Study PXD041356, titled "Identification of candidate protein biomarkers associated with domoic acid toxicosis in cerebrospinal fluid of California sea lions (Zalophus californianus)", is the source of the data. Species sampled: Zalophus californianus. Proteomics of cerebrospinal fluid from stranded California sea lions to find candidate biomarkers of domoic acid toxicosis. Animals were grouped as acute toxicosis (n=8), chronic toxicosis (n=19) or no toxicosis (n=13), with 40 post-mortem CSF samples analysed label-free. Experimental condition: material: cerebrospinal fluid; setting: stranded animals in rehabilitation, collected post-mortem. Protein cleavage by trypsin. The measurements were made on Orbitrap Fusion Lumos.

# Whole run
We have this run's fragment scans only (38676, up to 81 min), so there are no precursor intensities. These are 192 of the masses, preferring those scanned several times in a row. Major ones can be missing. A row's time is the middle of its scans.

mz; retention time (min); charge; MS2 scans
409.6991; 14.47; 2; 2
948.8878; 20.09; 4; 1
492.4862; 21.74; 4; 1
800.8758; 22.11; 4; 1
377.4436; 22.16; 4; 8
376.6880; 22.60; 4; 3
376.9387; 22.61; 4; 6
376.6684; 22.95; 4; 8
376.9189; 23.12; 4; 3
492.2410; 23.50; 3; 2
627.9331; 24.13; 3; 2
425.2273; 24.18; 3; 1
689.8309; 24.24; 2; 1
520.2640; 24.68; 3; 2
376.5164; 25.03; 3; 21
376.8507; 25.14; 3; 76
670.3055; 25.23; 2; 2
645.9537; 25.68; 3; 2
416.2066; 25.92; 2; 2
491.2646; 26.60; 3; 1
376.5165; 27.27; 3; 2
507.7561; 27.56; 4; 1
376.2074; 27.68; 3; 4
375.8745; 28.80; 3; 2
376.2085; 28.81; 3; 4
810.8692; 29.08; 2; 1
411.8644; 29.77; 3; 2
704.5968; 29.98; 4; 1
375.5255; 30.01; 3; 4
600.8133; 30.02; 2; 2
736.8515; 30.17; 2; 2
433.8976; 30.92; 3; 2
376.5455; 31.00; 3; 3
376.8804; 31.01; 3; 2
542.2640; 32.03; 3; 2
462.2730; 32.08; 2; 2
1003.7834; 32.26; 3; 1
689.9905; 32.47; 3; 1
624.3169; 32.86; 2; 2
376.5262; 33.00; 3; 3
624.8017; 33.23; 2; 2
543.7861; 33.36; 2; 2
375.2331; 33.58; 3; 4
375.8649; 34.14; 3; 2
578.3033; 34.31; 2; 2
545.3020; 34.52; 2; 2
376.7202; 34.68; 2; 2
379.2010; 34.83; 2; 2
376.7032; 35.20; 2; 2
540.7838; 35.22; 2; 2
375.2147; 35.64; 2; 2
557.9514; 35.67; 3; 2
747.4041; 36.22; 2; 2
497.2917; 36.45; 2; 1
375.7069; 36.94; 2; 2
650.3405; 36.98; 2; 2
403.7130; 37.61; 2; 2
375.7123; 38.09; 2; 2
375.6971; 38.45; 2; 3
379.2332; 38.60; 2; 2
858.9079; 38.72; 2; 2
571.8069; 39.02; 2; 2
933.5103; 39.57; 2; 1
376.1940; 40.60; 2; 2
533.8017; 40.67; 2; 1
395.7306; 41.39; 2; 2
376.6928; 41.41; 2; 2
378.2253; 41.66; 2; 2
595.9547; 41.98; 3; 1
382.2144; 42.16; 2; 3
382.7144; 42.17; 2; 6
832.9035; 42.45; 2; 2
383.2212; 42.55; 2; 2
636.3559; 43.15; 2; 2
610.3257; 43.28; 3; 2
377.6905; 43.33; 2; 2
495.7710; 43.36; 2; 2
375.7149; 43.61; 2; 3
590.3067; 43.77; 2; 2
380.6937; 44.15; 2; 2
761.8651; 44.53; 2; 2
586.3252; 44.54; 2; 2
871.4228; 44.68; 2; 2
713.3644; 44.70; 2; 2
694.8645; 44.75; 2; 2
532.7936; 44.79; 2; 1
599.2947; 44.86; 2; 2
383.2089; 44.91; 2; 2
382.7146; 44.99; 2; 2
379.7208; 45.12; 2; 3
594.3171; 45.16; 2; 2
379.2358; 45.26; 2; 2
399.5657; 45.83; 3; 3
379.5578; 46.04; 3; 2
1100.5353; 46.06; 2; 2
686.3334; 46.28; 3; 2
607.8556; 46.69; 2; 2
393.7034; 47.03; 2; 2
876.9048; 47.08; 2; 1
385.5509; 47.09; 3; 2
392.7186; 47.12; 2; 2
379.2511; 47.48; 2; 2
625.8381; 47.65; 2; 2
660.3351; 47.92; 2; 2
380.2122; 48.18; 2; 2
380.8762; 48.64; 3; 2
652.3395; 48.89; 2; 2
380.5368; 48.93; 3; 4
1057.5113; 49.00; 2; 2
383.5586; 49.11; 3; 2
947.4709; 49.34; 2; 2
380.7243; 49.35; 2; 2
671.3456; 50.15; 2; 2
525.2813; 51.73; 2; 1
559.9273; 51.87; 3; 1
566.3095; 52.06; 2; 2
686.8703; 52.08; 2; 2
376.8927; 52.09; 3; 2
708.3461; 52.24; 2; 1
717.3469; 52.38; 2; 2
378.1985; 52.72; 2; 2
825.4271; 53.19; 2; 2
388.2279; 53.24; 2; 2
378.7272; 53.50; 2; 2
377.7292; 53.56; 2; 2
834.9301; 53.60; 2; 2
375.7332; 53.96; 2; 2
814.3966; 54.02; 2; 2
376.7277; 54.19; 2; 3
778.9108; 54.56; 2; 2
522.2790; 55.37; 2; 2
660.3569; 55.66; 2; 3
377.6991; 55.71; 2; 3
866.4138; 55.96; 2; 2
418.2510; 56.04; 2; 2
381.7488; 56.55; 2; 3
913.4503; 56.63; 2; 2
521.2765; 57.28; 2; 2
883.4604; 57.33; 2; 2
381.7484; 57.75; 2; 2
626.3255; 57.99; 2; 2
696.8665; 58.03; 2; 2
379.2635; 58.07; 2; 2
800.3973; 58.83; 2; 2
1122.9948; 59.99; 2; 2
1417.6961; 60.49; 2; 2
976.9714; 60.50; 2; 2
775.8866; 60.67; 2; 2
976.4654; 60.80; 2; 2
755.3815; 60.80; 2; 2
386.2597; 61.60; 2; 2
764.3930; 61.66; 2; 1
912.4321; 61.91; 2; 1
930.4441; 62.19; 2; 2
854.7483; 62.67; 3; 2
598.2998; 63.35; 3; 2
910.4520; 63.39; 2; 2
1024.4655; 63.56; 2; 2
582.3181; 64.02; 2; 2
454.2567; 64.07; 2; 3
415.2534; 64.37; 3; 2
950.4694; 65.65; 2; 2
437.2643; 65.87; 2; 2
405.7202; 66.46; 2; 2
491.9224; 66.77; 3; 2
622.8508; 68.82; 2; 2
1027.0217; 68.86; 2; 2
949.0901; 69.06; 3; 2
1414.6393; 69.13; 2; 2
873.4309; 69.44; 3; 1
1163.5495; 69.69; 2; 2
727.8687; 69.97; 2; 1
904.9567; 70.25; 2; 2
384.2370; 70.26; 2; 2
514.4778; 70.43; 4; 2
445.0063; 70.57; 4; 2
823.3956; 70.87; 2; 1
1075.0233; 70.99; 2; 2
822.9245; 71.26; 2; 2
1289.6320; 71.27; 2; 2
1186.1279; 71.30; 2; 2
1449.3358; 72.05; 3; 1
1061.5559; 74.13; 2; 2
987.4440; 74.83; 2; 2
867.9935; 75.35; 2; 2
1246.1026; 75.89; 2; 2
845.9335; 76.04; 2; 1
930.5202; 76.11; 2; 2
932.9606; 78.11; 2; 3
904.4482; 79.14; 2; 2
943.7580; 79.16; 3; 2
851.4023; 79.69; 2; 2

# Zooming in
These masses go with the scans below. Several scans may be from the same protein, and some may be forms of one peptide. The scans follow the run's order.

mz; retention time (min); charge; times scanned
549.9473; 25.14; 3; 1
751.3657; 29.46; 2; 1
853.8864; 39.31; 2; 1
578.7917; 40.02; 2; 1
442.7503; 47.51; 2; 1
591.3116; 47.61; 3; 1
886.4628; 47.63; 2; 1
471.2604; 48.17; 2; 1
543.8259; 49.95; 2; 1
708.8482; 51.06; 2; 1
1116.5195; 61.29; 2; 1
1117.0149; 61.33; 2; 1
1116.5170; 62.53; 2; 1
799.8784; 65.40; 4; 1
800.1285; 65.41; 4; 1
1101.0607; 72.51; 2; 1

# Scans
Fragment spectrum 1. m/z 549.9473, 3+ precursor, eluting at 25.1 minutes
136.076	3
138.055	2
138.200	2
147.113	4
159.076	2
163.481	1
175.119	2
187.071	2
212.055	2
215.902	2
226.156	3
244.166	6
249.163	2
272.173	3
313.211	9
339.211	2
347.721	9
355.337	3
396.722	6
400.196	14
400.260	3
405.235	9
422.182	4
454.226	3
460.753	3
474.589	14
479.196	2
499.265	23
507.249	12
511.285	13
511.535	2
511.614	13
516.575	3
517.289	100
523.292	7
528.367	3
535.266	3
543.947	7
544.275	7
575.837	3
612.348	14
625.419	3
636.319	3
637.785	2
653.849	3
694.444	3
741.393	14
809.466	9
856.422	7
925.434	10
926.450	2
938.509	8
Assignment: none found

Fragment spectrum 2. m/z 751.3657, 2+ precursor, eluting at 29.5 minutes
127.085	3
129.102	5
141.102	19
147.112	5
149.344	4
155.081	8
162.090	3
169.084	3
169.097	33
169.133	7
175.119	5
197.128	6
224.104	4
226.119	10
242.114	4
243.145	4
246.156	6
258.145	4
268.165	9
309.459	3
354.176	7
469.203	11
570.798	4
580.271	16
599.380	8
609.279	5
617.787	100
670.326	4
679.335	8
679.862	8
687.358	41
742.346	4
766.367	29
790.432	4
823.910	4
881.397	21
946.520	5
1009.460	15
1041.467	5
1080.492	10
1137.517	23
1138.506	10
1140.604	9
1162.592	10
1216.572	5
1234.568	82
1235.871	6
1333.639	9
Assignment: APVPGAQDSVSSGSSR
P(correct): 0.99
Interpreted peaks:
127.085	3	int(PG-CO)
129.102	5	n/a
141.102	19	a2
147.112	5	n/a
149.344	4	n/a
155.081	8	int(PG)
162.090	3	n/a
169.084	3	n/a
169.097	33	b2
169.133	7	int(PV-CO)
175.119	5	y1
197.128	6	int(PV)
224.104	4	n/a
226.119	10	int(PGA)
242.114	4	n/a
243.145	4	n/a
246.156	6	n/a
258.145	4	n/a
268.165	9	b3
309.459	3	n/a
354.176	7	int(PGAQ)
469.203	11	int(PGAQD)
570.798	4	n/a
580.271	16	y6
599.380	8	n/a
609.279	5	y13-NH3++
617.787	100	y13++
670.326	4	n/a
679.335	8	y7
679.862	8	n/a
687.358	41	n/a
742.346	4	n/a
766.367	29	y8
790.432	4	n/a
823.910	4	n/a
881.397	21	y9
946.520	5	n/a
1009.460	15	y10
1041.467	5	n/a
1080.492	10	y11
1137.517	23	y12
1138.506	10	n/a
1140.604	9	n/a
1162.592	10	n/a
1216.572	5	y13-H2O
1234.568	82	y13
1235.871	6	n/a
1333.639	9	y14

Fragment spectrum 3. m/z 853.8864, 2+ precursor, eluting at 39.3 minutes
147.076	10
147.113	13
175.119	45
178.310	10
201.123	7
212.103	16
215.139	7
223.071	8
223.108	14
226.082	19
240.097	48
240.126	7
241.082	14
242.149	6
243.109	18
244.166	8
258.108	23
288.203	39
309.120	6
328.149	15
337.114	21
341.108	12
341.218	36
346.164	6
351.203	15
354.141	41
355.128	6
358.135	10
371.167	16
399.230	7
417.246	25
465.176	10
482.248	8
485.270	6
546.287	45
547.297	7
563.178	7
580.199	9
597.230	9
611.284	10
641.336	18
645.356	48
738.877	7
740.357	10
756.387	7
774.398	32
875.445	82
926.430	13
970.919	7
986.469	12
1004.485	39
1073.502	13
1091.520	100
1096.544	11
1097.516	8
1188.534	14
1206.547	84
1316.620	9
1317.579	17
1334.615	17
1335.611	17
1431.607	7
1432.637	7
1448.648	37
Assignment: EQNQDSETEVEELR at M+1
P(correct): 0.99
Interpreted peaks:
147.076	10	n/a
147.113	13	n/a
175.119	45	y1
178.310	10	n/a
201.123	7	n/a
212.103	16	n/a
215.139	7	n/a
223.071	8	n/a
223.108	14	n/a
226.082	19	n/a
240.097	48	b2-H2O
240.126	7	n/a
241.082	14	b2-NH3
242.149	6	n/a
243.109	18	int(QN)
244.166	8	n/a
258.108	23	b2
288.203	39	y2
309.120	6	n/a
328.149	15	n/a
337.114	21	n/a
341.108	12	n/a
341.218	36	n/a
346.164	6	n/a
351.203	15	n/a
354.141	41	b3-H2O
355.128	6	b3-NH3
358.135	10	int(NQD)
371.167	16	int(QNQ)
399.230	7	y3-H2O
417.246	25	y3
465.176	10	n/a
482.248	8	n/a
485.270	6	n/a
546.287	45	y4
547.297	7	n/a
563.178	7	n/a
580.199	9	n/a
597.230	9	b5-H2O
611.284	10	n/a
641.336	18	n/a
645.356	48	y5
738.877	7	n/a
740.357	10	n/a
756.387	7	y6-H2O
774.398	32	y6
875.445	82	y7
926.430	13	n/a
970.919	7	n/a
986.469	12	y8-H2O
1004.485	39	y8
1073.502	13	y9-H2O
1091.520	100	y9
1096.544	11	n/a
1097.516	8	n/a
1188.534	14	y10-H2O
1206.547	84	y10
1316.620	9	n/a
1317.579	17	y11-NH3
1334.615	17	y11
1335.611	17	y11 isotope
1431.607	7	n/a
1432.637	7	n/a
1448.648	37	y12

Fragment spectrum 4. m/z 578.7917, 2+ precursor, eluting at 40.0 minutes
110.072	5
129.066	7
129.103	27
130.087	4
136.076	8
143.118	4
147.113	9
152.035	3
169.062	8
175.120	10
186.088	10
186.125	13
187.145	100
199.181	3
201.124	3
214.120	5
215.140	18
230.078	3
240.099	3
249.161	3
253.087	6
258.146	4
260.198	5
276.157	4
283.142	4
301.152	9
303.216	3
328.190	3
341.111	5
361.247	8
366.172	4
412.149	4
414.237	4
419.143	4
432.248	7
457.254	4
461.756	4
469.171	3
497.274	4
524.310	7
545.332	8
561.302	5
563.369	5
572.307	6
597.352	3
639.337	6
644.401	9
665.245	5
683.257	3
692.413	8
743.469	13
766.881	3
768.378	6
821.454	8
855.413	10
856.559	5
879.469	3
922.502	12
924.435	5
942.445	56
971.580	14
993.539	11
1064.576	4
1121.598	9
Assignment: TLSSEDYTLK
P(correct): 0.99
Interpreted peaks:
110.072	5	n/a
129.066	7	n/a
129.103	27	y1-H2O
130.087	4	y1-NH3
136.076	8	imm(Y)
143.118	4	n/a
147.113	9	y1
152.035	3	n/a
169.062	8	n/a
175.120	10	n/a
186.088	10	n/a
186.125	13	n/a
187.145	100	a2
199.181	3	n/a
201.124	3	int(LS)
214.120	5	n/a
215.140	18	b2
230.078	3	n/a
240.099	3	n/a
249.161	3	n/a
253.087	6	n/a
258.146	4	n/a
260.198	5	y2
276.157	4	n/a
283.142	4	n/a
301.152	9	n/a
303.216	3	n/a
328.190	3	n/a
341.111	5	n/a
361.247	8	y3
366.172	4	n/a
412.149	4	n/a
414.237	4	n/a
419.143	4	int(SSED)
432.248	7	n/a
457.254	4	n/a
461.756	4	n/a
469.171	3	n/a
497.274	4	n/a
524.310	7	y4
545.332	8	n/a
561.302	5	n/a
563.369	5	n/a
572.307	6	n/a
597.352	3	n/a
639.337	6	y5
644.401	9	n/a
665.245	5	n/a
683.257	3	n/a
692.413	8	n/a
743.469	13	n/a
766.881	3	n/a
768.378	6	y6
821.454	8	n/a
855.413	10	y7
856.559	5	n/a
879.469	3	n/a
922.502	12	n/a
924.435	5	y8-H2O
942.445	56	y8
971.580	14	n/a
993.539	11	n/a
1064.576	4	n/a
1121.598	9	n/a

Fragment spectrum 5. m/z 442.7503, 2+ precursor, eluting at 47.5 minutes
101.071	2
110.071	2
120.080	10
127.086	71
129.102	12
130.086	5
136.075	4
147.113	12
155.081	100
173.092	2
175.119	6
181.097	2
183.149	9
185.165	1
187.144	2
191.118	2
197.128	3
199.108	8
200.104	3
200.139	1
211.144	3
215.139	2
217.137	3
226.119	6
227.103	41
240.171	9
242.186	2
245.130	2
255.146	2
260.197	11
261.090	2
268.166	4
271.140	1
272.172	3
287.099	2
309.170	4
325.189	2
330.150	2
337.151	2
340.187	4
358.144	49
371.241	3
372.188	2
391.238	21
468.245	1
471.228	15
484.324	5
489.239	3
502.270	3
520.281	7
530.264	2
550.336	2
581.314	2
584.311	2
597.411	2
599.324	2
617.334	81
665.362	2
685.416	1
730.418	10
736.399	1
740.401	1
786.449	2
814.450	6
Assignment: GPIPEMLK
P(correct): 0.99
Interpreted peaks:
101.071	2	n/a
110.071	2	n/a
120.080	10	n/a
127.086	71	a2
129.102	12	y1-H2O
130.086	5	y1-NH3
136.075	4	n/a
147.113	12	y1
155.081	100	b2
173.092	2	n/a
175.119	6	n/a
181.097	2	n/a
183.149	9	int(PI-CO)
185.165	1	n/a
187.144	2	n/a
191.118	2	n/a
197.128	3	n/a
199.108	8	int(PE-CO)
200.104	3	n/a
200.139	1	n/a
211.144	3	int(PI)
215.139	2	n/a
217.137	3	int(ML-CO)
226.119	6	n/a
227.103	41	int(PE)
240.171	9	a3
242.186	2	y2-H2O
245.130	2	int(ML)
255.146	2	n/a
260.197	11	y2
261.090	2	int(EM)
268.166	4	b3
271.140	1	n/a
272.172	3	n/a
287.099	2	n/a
309.170	4	y5++
325.189	2	n/a
330.150	2	n/a
337.151	2	n/a
340.187	4	int(IPE)
358.144	49	int(PEM)
371.241	3	n/a
372.188	2	n/a
391.238	21	y3
468.245	1	n/a
471.228	15	int(IPEM)
484.324	5	n/a
489.239	3	n/a
502.270	3	y4-H2O
520.281	7	y4
530.264	2	n/a
550.336	2	n/a
581.314	2	n/a
584.311	2	n/a
597.411	2	n/a
599.324	2	y5-H2O
617.334	81	y5
665.362	2	n/a
685.416	1	n/a
730.418	10	y6
736.399	1	n/a
740.401	1	n/a
786.449	2	n/a
814.450	6	n/a

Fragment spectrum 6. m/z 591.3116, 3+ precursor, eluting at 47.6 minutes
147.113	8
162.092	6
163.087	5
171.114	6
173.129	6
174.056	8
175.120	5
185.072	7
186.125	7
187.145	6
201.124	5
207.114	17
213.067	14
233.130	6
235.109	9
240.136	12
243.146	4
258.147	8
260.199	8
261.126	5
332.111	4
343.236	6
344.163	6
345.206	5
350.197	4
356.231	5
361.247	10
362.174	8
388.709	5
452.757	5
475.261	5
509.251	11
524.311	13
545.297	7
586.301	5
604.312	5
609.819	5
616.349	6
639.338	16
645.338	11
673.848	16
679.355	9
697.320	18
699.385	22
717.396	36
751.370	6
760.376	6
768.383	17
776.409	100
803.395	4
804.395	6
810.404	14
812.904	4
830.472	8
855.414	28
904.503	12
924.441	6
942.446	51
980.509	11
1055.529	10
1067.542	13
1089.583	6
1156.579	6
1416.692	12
Relative to scan 4, the neutral mass is about 615.34 Da heavier. Shared peaks include scan 4's y1, y2, y3, y4, y5, y6, y7 and y8.
Assignment: LGGKPYTLSSEDYTLK
P(correct): 0.99
Interpreted peaks:
147.113	8	y1
162.092	6	n/a
163.087	5	n/a
171.114	6	b2
173.129	6	n/a
174.056	8	n/a
175.120	5	n/a
185.072	7	n/a
186.125	7	n/a
187.145	6	n/a
201.124	5	n/a
207.114	17	n/a
213.067	14	n/a
233.130	6	n/a
235.109	9	n/a
240.136	12	n/a
243.146	4	int(GGK)
258.147	8	n/a
260.199	8	y2
261.126	5	n/a
332.111	4	int(SED)
343.236	6	y3-H2O
344.163	6	int(PYT-H2O)
345.206	5	n/a
350.197	4	b7-H2O++
356.231	5	b4
361.247	10	y3
362.174	8	int(PYT)
388.709	5	n/a
452.757	5	n/a
475.261	5	int(PYTL)
509.251	11	n/a
524.311	13	y4
545.297	7	n/a
586.301	5	n/a
604.312	5	n/a
609.819	5	n/a
616.349	6	b6
639.338	16	y5
645.338	11	n/a
673.848	16	n/a
679.355	9	n/a
697.320	18	n/a
699.385	22	b7-H2O
717.396	36	b7
751.370	6	n/a
760.376	6	n/a
768.383	17	y6
776.409	100	n/a
803.395	4	n/a
804.395	6	n/a
810.404	14	n/a
812.904	4	n/a
830.472	8	n/a
855.414	28	y7
904.503	12	n/a
924.441	6	y8-H2O
942.446	51	y8
980.509	11	n/a
1055.529	10	y9
1067.542	13	n/a
1089.583	6	n/a
1156.579	6	y10
1416.692	12	y12
Likely interfering peptide: ISGLIYEETR, 2+, precursor 590.82. Ions: y1 175.120, b2 201.124, b3 258.147, y5 697.320, y6 810.404, y8 980.509, y9 1067.542

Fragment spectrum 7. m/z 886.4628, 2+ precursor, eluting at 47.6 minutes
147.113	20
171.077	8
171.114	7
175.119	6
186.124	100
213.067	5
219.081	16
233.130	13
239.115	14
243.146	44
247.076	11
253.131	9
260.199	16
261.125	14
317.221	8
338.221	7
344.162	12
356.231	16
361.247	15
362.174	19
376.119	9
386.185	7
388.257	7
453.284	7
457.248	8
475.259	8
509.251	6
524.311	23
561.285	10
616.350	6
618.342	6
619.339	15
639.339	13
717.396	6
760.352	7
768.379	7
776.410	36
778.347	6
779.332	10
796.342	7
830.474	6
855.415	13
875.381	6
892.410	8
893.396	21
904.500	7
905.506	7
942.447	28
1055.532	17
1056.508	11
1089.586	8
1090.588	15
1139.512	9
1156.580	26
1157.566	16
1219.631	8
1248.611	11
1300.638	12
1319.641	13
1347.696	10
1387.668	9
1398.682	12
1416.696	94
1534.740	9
The same neutral mass as scan 6, in a different charge state and at about the same time. The peaks in common include scan 6's y4, y5, y6, y7, y8, y9, y10 and y12.
Assignment: LGGKPYTLSSEDYTLK
P(correct): 0.99
Interpreted peaks:
147.113	20	y1
171.077	8	n/a
171.114	7	b2
175.119	6	n/a
186.124	100	n/a
213.067	5	n/a
219.081	16	n/a
233.130	13	n/a
239.115	14	n/a
243.146	44	int(GGK)
247.076	11	n/a
253.131	9	n/a
260.199	16	y2
261.125	14	n/a
317.221	8	n/a
338.221	7	b4-H2O
344.162	12	int(PYT-H2O)
356.231	16	b4
361.247	15	y3
362.174	19	int(PYT)
376.119	9	n/a
386.185	7	n/a
388.257	7	n/a
453.284	7	b5
457.248	8	n/a
475.259	8	int(PYTL)
509.251	6	n/a
524.311	23	y4
561.285	10	n/a
616.350	6	b6
618.342	6	n/a
619.339	15	n/a
639.339	13	y5
717.396	6	b7
760.352	7	n/a
768.379	7	y6
776.410	36	n/a
778.347	6	n/a
779.332	10	n/a
796.342	7	n/a
830.474	6	b8
855.415	13	y7
875.381	6	n/a
892.410	8	n/a
893.396	21	n/a
904.500	7	n/a
905.506	7	n/a
942.447	28	y8
1055.532	17	y9
1056.508	11	n/a
1089.586	8	n/a
1090.588	15	n/a
1139.512	9	n/a
1156.580	26	y10
1157.566	16	n/a
1219.631	8	n/a
1248.611	11	b12
1300.638	12	n/a
1319.641	13	y11
1347.696	10	n/a
1387.668	9	n/a
1398.682	12	y12-H2O
1416.696	94	y12
1534.740	9	n/a

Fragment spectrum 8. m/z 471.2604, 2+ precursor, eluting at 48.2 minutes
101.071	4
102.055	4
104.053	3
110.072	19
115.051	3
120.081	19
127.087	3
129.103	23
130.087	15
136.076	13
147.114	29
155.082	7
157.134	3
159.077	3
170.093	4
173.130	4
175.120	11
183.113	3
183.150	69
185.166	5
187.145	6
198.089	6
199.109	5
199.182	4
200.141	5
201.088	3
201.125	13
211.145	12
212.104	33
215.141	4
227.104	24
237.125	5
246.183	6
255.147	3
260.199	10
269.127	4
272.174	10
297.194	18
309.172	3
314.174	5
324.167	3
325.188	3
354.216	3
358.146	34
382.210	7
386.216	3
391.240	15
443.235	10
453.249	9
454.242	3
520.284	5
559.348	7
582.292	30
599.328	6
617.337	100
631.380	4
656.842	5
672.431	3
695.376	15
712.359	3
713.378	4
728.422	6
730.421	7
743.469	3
Against scan 5, the neutral mass is about 57.02 Da heavier. The peaks in common include scan 5's y1, y2, y3, y4, y5, y5++ and y6. Shifted by that mass: scan 5's b2 to 212.104 (b3 here), b3 to 325.188 (b4 here).
Assignment: GGPIPEMLK
P(correct): 0.99
Interpreted peaks:
101.071	4	n/a
102.055	4	imm(E)
104.053	3	imm(M)
110.072	19	n/a
115.051	3	b2
120.081	19	n/a
127.087	3	n/a
129.103	23	y1-H2O
130.087	15	y1-NH3
136.076	13	n/a
147.114	29	y1
155.082	7	n/a
157.134	3	n/a
159.077	3	n/a
170.093	4	n/a
173.130	4	n/a
175.120	11	n/a
183.113	3	n/a
183.150	69	n/a
185.166	5	n/a
187.145	6	n/a
198.089	6	n/a
199.109	5	n/a
199.182	4	n/a
200.141	5	n/a
201.088	3	n/a
201.125	13	n/a
211.145	12	n/a
212.104	33	b3
215.141	4	n/a
227.104	24	n/a
237.125	5	n/a
246.183	6	n/a
255.147	3	n/a
260.199	10	y2
269.127	4	n/a
272.174	10	n/a
297.194	18	a4
309.172	3	y5++
314.174	5	n/a
324.167	3	n/a
325.188	3	b4
354.216	3	n/a
358.146	34	int(PEM)
382.210	7	n/a
386.216	3	n/a
391.240	15	y3
443.235	10	n/a
453.249	9	n/a
454.242	3	n/a
520.284	5	y4
559.348	7	n/a
582.292	30	n/a
599.328	6	y5-H2O
617.337	100	y5
631.380	4	n/a
656.842	5	n/a
672.431	3	n/a
695.376	15	n/a
712.359	3	n/a
713.378	4	n/a
728.422	6	n/a
730.421	7	y6
743.469	3	n/a

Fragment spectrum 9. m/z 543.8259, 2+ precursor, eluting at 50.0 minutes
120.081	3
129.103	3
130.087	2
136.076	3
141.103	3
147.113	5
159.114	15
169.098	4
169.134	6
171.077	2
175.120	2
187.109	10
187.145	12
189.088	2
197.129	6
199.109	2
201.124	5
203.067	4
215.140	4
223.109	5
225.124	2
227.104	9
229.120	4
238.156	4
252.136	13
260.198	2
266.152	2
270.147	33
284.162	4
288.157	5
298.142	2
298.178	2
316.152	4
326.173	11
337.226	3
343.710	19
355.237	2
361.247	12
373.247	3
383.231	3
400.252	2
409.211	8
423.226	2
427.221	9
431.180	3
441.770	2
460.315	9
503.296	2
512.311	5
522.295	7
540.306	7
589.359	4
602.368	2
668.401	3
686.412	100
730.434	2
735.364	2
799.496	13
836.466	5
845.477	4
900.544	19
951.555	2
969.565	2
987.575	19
Assignment: VSTLPEVTLK
P(correct): 0.99
Interpreted peaks:
120.081	3	n/a
129.103	3	y1-H2O
130.087	2	y1-NH3
136.076	3	n/a
141.103	3	n/a
147.113	5	y1
159.114	15	a2
169.098	4	b2-H2O
169.134	6	n/a
171.077	2	int(ST-H2O)
175.120	2	n/a
187.109	10	b2
187.145	12	int(TL-CO)
189.088	2	int(ST)
197.129	6	int(TL-H2O)
199.109	2	int(PE-CO)
201.124	5	int(VT)
203.067	4	n/a
215.140	4	int(TL)
223.109	5	n/a
225.124	2	n/a
227.104	9	int(PE)
229.120	4	int(EV)
238.156	4	n/a
252.136	13	n/a
260.198	2	y2
266.152	2	n/a
270.147	33	b3-H2O
284.162	4	n/a
288.157	5	b3
298.142	2	n/a
298.178	2	n/a
316.152	4	n/a
326.173	11	int(PEV)
337.226	3	n/a
343.710	19	y6++
355.237	2	n/a
361.247	12	y3
373.247	3	n/a
383.231	3	b4-H2O
400.252	2	y7++
409.211	8	n/a
423.226	2	n/a
427.221	9	int(PEVT)
431.180	3	n/a
441.770	2	y8-H2O++
460.315	9	y4
503.296	2	n/a
512.311	5	n/a
522.295	7	n/a
540.306	7	int(PEVTL)
589.359	4	y5
602.368	2	n/a
668.401	3	y6-H2O
686.412	100	y6
730.434	2	n/a
735.364	2	n/a
799.496	13	y7
836.466	5	n/a
845.477	4	n/a
900.544	19	y8
951.555	2	n/a
969.565	2	y9-H2O
987.575	19	y9

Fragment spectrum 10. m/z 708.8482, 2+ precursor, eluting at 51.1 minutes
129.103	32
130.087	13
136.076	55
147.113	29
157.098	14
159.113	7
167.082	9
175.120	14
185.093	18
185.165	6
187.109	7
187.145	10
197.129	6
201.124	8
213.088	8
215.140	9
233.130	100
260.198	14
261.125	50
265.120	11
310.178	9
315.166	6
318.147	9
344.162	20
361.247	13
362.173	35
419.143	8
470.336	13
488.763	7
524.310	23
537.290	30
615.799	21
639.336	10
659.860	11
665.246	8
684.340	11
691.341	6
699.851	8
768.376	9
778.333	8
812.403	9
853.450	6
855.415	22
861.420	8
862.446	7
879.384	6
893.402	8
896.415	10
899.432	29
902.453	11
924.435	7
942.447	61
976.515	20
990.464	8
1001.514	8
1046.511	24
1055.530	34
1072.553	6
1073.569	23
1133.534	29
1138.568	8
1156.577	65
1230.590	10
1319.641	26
Compared with scan 4, this peptide measures about 260.11 Da heavier. Recurring here: scan 4's y1, y2, y3, y4, y5, y6, y7 and y8.
Assignment: PYTLSSEDYTLK
P(correct): 0.99
Interpreted peaks:
129.103	32	y1-H2O
130.087	13	y1-NH3
136.076	55	imm(Y)
147.113	29	y1
157.098	14	n/a
159.113	7	n/a
167.082	9	n/a
175.120	14	n/a
185.093	18	n/a
185.165	6	n/a
187.109	7	n/a
187.145	10	int(TL-CO)
197.129	6	int(TL-H2O)
201.124	8	int(LS)
213.088	8	n/a
215.140	9	int(TL)
233.130	100	a2
260.198	14	y2
261.125	50	b2
265.120	11	int(YT)
310.178	9	n/a
315.166	6	n/a
318.147	9	n/a
344.162	20	b3-H2O
361.247	13	y3
362.173	35	b3
419.143	8	int(SSED)
470.336	13	n/a
488.763	7	n/a
524.310	23	y4
537.290	30	n/a
615.799	21	n/a
639.336	10	y5
659.860	11	n/a
665.246	8	n/a
684.340	11	n/a
691.341	6	n/a
699.851	8	precursor-H2O++
768.376	9	y6
778.333	8	n/a
812.403	9	n/a
853.450	6	n/a
855.415	22	y7
861.420	8	n/a
862.446	7	n/a
879.384	6	n/a
893.402	8	b8
896.415	10	n/a
899.432	29	n/a
902.453	11	n/a
924.435	7	y8-H2O
942.447	61	y8
976.515	20	n/a
990.464	8	n/a
1001.514	8	n/a
1046.511	24	n/a
1055.530	34	y9
1072.553	6	n/a
1073.569	23	n/a
1133.534	29	n/a
1138.568	8	y10-H2O
1156.577	65	y10
1230.590	10	n/a
1319.641	26	y11

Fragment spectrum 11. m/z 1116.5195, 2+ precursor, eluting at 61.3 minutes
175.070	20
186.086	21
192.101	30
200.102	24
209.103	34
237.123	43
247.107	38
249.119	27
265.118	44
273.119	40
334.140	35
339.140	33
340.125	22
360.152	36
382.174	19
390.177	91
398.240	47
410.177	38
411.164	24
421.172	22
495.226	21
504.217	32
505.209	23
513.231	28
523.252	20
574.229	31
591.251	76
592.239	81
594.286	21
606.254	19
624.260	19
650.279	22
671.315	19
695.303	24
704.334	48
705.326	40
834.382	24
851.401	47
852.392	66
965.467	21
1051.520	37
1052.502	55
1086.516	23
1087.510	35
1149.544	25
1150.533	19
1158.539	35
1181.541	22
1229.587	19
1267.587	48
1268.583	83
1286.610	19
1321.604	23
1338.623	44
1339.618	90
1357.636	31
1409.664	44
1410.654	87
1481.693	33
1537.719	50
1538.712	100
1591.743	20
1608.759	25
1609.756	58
Assignment: YTSSGQAGAAASESLFISNHAY
P(correct): 0.99
Interpreted peaks:
175.070	20	n/a
186.086	21	n/a
192.101	30	n/a
200.102	24	int(AGA)
209.103	34	n/a
237.123	43	a2
247.107	38	b2-H2O
249.119	27	n/a
265.118	44	b2
273.119	40	int(SGQ)
334.140	35	b3-H2O
339.140	33	int(SNH)
340.125	22	n/a
360.152	36	int(SSGQ)
382.174	19	n/a
390.177	91	y3
398.240	47	n/a
410.177	38	int(SNHA)
411.164	24	n/a
421.172	22	b4-H2O
495.226	21	n/a
504.217	32	y4
505.209	23	n/a
513.231	28	n/a
523.252	20	n/a
574.229	31	y5-NH3
591.251	76	y5
592.239	81	n/a
594.286	21	n/a
606.254	19	b6-H2O
624.260	19	b6
650.279	22	n/a
671.315	19	n/a
695.303	24	b7
704.334	48	y6
705.326	40	y13++
834.382	24	y7-NH3
851.401	47	y7
852.392	66	n/a
965.467	21	n/a
1051.520	37	y9
1052.502	55	n/a
1086.516	23	n/a
1087.510	35	n/a
1149.544	25	n/a
1150.533	19	n/a
1158.539	35	n/a
1181.541	22	n/a
1229.587	19	n/a
1267.587	48	y11
1268.583	83	n/a
1286.610	19	n/a
1321.604	23	y12-NH3
1338.623	44	y12
1339.618	90	n/a
1357.636	31	n/a
1409.664	44	y13
1410.654	87	n/a
1481.693	33	n/a
1537.719	50	y15
1538.712	100	n/a
1591.743	20	y16-NH3
1608.759	25	y16
1609.756	58	n/a

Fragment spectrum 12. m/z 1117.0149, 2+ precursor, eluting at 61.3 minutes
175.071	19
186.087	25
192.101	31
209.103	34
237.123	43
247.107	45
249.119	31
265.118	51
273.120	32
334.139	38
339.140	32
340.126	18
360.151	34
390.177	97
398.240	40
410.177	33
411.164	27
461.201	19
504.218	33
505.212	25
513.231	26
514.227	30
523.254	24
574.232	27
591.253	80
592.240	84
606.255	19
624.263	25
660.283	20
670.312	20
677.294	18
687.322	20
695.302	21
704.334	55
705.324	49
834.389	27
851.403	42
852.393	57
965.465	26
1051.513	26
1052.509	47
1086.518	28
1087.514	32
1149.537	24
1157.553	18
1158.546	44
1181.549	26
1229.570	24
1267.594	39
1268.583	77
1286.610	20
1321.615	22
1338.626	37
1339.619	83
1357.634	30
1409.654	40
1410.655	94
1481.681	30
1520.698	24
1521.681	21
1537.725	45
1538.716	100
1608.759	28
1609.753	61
Relative to scan 11, this peptide measures about 0.99 Da heavier. Recurring here: that scan's b2, b6, b7 and y3. Moved by the same mass: scan 11's y4 to 505.212, y5 to 592.240, y6 to 705.324, y7 to 852.393, y9 to 1052.509.
Assignment: YTSSGQAGAAASESLFISN(deam)HAY
P(correct): 0.80
Interpreted peaks:
175.071	19	int(SS)
186.087	25	int(GQ)
192.101	31	n/a
209.103	34	int(HA)
237.123	43	a2
247.107	45	b2-H2O
249.119	31	n/a
265.118	51	b2
273.120	32	int(SGQ)
334.139	38	b3-H2O
339.140	32	n/a
340.126	18	int(SN(deam)H)
360.151	34	int(SSGQ)
390.177	97	y3
398.240	40	n/a
410.177	33	n/a
411.164	27	int(SN(deam)HA)
461.201	19	n/a
504.218	33	n/a
505.212	25	y4
513.231	26	n/a
514.227	30	n/a
523.254	24	n/a
574.232	27	y5-H2O
591.253	80	n/a
592.240	84	y5
606.255	19	b6-H2O
624.263	25	b6
660.283	20	n/a
670.312	20	y12++
677.294	18	b7-H2O
687.322	20	n/a
695.302	21	b7
704.334	55	n/a
705.324	49	y6
834.389	27	y7-H2O
851.403	42	n/a
852.393	57	y7
965.465	26	y8
1051.513	26	n/a
1052.509	47	y9
1086.518	28	n/a
1087.514	32	n/a
1149.537	24	n/a
1157.553	18	n/a
1158.546	44	n/a
1181.549	26	y10
1229.570	24	n/a
1267.594	39	n/a
1268.583	77	y11
1286.610	20	n/a
1321.615	22	y12-H2O
1338.626	37	n/a
1339.619	83	y12
1357.634	30	n/a
1409.654	40	n/a
1410.655	94	y13
1481.681	30	y14
1520.698	24	y15-H2O
1521.681	21	y15-NH3
1537.725	45	n/a
1538.716	100	y15
1608.759	28	n/a
1609.753	61	y16

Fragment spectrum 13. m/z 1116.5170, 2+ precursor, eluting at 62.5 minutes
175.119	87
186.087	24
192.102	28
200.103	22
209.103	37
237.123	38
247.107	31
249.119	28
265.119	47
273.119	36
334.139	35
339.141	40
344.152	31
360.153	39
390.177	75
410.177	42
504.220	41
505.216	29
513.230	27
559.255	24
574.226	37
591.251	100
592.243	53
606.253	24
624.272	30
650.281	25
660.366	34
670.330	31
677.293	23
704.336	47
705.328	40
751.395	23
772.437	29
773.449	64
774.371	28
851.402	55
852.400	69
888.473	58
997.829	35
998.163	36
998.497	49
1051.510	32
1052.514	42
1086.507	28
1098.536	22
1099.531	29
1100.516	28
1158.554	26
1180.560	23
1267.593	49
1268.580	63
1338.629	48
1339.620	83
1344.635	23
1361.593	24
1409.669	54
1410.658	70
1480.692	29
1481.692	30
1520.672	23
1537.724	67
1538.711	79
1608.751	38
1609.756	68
Same precursor as scan 11. Recurring here: scan 11's y7, y9, y11, y12, y13, y13++, y15 and y16.
Assignment: YTSSGQAGAAASESLFISNHAY
P(correct): 0.99
Interpreted peaks:
175.119	87	n/a
186.087	24	n/a
192.102	28	n/a
200.103	22	int(AGA)
209.103	37	n/a
237.123	38	a2
247.107	31	b2-H2O
249.119	28	n/a
265.119	47	b2
273.119	36	int(SGQ)
334.139	35	b3-H2O
339.141	40	int(SNH)
344.152	31	n/a
360.153	39	int(SSGQ)
390.177	75	y3
410.177	42	int(SNHA)
504.220	41	y4
505.216	29	n/a
513.230	27	n/a
559.255	24	n/a
574.226	37	y5-NH3
591.251	100	y5
592.243	53	n/a
606.253	24	b6-H2O
624.272	30	n/a
650.281	25	n/a
660.366	34	n/a
670.330	31	n/a
677.293	23	b7-H2O
704.336	47	y6
705.328	40	y13++
751.395	23	n/a
772.437	29	n/a
773.449	64	n/a
774.371	28	n/a
851.402	55	y7
852.400	69	n/a
888.473	58	n/a
997.829	35	n/a
998.163	36	n/a
998.497	49	n/a
1051.510	32	y9
1052.514	42	y9 isotope
1086.507	28	n/a
1098.536	22	n/a
1099.531	29	n/a
1100.516	28	n/a
1158.554	26	n/a
1180.560	23	y10
1267.593	49	y11
1268.580	63	n/a
1338.629	48	y12
1339.620	83	n/a
1344.635	23	n/a
1361.593	24	n/a
1409.669	54	y13
1410.658	70	n/a
1480.692	29	y14
1481.692	30	y14 isotope
1520.672	23	n/a
1537.724	67	y15
1538.711	79	n/a
1608.751	38	y16
1609.756	68	y16 isotope

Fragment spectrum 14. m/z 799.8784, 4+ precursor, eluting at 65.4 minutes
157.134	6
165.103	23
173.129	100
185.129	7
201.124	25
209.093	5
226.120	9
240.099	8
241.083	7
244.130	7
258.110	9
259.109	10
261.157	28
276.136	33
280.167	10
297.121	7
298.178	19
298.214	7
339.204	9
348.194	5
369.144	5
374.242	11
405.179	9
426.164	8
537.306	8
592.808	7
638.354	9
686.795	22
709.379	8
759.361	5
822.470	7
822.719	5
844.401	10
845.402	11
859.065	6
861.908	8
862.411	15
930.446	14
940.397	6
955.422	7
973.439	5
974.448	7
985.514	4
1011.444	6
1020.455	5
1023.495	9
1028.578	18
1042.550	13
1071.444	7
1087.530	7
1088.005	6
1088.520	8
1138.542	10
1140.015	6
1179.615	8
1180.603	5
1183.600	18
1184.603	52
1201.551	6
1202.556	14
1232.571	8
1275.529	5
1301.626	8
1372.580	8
Assignment: SIFQEQGMTESVHNWQDHGYLATYINK
P(correct): 0.99
Interpreted peaks:
157.134	6	n/a
165.103	23	n/a
173.129	100	a2
185.129	7	n/a
201.124	25	b2
209.093	5	n/a
226.120	9	n/a
240.099	8	n/a
241.083	7	n/a
244.130	7	y2-NH3
258.110	9	n/a
259.109	10	n/a
261.157	28	y2
276.136	33	n/a
280.167	10	n/a
297.121	7	n/a
298.178	19	n/a
298.214	7	n/a
339.204	9	n/a
348.194	5	b3
369.144	5	n/a
374.242	11	y3
405.179	9	int(FQE)
426.164	8	n/a
537.306	8	y4
592.808	7	n/a
638.354	9	y5
686.795	22	n/a
709.379	8	y6
759.361	5	y19+++
822.470	7	y7
822.719	5	n/a
844.401	10	n/a
845.402	11	n/a
859.065	6	n/a
861.908	8	y14++
862.411	15	y14++ isotope
930.446	14	y15++
940.397	6	n/a
955.422	7	n/a
973.439	5	n/a
974.448	7	n/a
985.514	4	n/a
1011.444	6	n/a
1020.455	5	n/a
1023.495	9	y17++
1028.578	18	n/a
1042.550	13	y9
1071.444	7	n/a
1087.530	7	n/a
1088.005	6	y18++
1088.520	8	n/a
1138.542	10	y19++
1140.015	6	n/a
1179.615	8	y10
1180.603	5	n/a
1183.600	18	n/a
1184.603	52	n/a
1201.551	6	n/a
1202.556	14	n/a
1232.571	8	y21++
1275.529	5	n/a
1301.626	8	n/a
1372.580	8	n/a

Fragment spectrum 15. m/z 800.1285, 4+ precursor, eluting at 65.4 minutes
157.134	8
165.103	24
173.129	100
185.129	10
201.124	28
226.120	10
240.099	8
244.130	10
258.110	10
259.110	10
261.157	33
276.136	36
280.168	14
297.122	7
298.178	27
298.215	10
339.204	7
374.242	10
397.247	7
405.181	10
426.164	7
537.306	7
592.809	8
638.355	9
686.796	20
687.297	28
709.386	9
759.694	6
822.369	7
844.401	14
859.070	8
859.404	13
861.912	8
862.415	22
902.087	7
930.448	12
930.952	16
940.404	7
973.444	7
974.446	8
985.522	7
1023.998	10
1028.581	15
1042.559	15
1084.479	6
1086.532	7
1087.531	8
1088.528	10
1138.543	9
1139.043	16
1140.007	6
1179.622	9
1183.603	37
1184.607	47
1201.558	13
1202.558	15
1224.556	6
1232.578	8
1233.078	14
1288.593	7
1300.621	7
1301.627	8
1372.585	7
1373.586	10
Assignment: SIFQEQGMTESVHNWQDHGYLATYINK at M+1
P(correct): 0.85
Also possible: SIFQEQGMTESVHN(deam)WQDHGYLATYINK 0.10
The 1 Da shift has two readings: isotope or deamidation.
Interpreted peaks for the leading candidate:
157.134	8	n/a
165.103	24	n/a
173.129	100	a2
185.129	10	n/a
201.124	28	b2
226.120	10	n/a
240.099	8	n/a
244.130	10	y2-NH3
258.110	10	n/a
259.110	10	n/a
261.157	33	y2
276.136	36	n/a
280.168	14	n/a
297.122	7	n/a
298.178	27	n/a
298.215	10	n/a
339.204	7	n/a
374.242	10	y3
397.247	7	n/a
405.181	10	int(FQE)
426.164	7	n/a
537.306	7	y4
592.809	8	n/a
638.355	9	y5
686.796	20	n/a
687.297	28	n/a
709.386	9	y6
759.694	6	n/a
822.369	7	n/a
844.401	14	n/a
859.070	8	n/a
859.404	13	n/a
861.912	8	y14++
862.415	22	y14++ isotope
902.087	7	n/a
930.448	12	y15++
930.952	16	y15++ isotope
940.404	7	n/a
973.444	7	n/a
974.446	8	n/a
985.522	7	n/a
1023.998	10	n/a
1028.581	15	n/a
1042.559	15	y9
1084.479	6	n/a
1086.532	7	n/a
1087.531	8	n/a
1088.528	10	n/a
1138.543	9	y19++
1139.043	16	y19++ isotope
1140.007	6	n/a
1179.622	9	y10
1183.603	37	n/a
1184.607	47	n/a
1201.558	13	n/a
1202.558	15	n/a
1224.556	6	n/a
1232.578	8	y21++
1233.078	14	y21++ isotope
1288.593	7	n/a
1300.621	7	n/a
1301.627	8	n/a
1372.585	7	n/a
1373.586	10	n/a

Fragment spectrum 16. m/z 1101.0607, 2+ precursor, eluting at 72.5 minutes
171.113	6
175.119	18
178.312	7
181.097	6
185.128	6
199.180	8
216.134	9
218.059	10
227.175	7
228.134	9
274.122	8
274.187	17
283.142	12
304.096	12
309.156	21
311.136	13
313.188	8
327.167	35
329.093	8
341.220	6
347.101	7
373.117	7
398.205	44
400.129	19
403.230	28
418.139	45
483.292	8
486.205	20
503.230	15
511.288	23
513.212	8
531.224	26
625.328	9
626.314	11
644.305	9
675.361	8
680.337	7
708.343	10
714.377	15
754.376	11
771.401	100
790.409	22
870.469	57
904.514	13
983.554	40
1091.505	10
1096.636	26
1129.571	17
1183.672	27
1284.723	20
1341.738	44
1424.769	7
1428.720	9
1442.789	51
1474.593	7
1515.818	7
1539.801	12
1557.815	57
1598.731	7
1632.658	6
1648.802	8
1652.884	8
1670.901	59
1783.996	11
Assignment: GC(cam)EAILDTGTSLIVGPVDEVR
P(correct): 0.99
Interpreted peaks:
171.113	6	n/a
175.119	18	y1
178.312	7	n/a
181.097	6	n/a
185.128	6	int(AI)
199.180	8	int(IL-CO)
216.134	9	n/a
218.059	10	b2
227.175	7	int(IL)
228.134	9	n/a
274.122	8	n/a
274.187	17	y2
283.142	12	n/a
304.096	12	n/a
309.156	21	n/a
311.136	13	n/a
313.188	8	n/a
327.167	35	n/a
329.093	8	b3-H2O
341.220	6	n/a
347.101	7	b3
373.117	7	n/a
398.205	44	n/a
400.129	19	b4-H2O
403.230	28	y3
418.139	45	b4
483.292	8	n/a
486.205	20	n/a
503.230	15	a5
511.288	23	n/a
513.212	8	b5-H2O
531.224	26	b5
625.328	9	n/a
626.314	11	n/a
644.305	9	b6
675.361	8	n/a
680.337	7	n/a
708.343	10	n/a
714.377	15	y6
754.376	11	y7-NH3
771.401	100	y7
790.409	22	n/a
870.469	57	y8
904.514	13	n/a
983.554	40	y9
1091.505	10	n/a
1096.636	26	y10
1129.571	17	n/a
1183.672	27	y11
1284.723	20	y12
1341.738	44	y13
1424.769	7	y14-H2O
1428.720	9	n/a
1442.789	51	y14
1474.593	7	n/a
1515.818	7	n/a
1539.801	12	y15-H2O
1557.815	57	y15
1598.731	7	n/a
1632.658	6	n/a
1648.802	8	n/a
1652.884	8	y16-H2O
1670.901	59	y16
1783.996	11	y17

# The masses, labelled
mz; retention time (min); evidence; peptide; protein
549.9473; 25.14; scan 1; unlabelled; -
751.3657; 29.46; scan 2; APVPGAQDSVSSGSSR; STOML2
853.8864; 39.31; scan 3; EQNQDSETEVEELR at M+1; OXR1
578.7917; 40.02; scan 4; TLSSEDYTLK; CTSD
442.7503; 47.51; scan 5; GPIPEMLK; CTSD
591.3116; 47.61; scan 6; LGGKPYTLSSEDYTLK; CTSD
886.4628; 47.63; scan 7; LGGKPYTLSSEDYTLK; CTSD
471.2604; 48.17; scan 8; GGPIPEMLK; CTSD
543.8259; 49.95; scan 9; VSTLPEVTLK; CTSD
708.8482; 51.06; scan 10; PYTLSSEDYTLK; CTSD
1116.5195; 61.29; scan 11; YTSSGQAGAAASESLFISNHAY; ALDOA
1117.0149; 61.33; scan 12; YTSSGQAGAAASESLFISN(deam)HAY (uncertain); ALDOA, if the peptide is right
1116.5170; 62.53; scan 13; YTSSGQAGAAASESLFISNHAY; ALDOA
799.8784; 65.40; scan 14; SIFQEQGMTESVHNWQDHGYLATYINK; SMS
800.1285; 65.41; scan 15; SIFQEQGMTESVHNWQDHGYLATYINK at M+1; SMS
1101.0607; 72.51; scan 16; GC(cam)EAILDTGTSLIVGPVDEVR; CTSD

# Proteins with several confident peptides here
- Scans 4, 5, 6, 7, 8, 9, 10 and 16: 7 peptides of Cathepsin D (CTSD, A0A6J2BXP3). These scans cover residues 64-72, 287-307 and 330-355 of its 410 residues.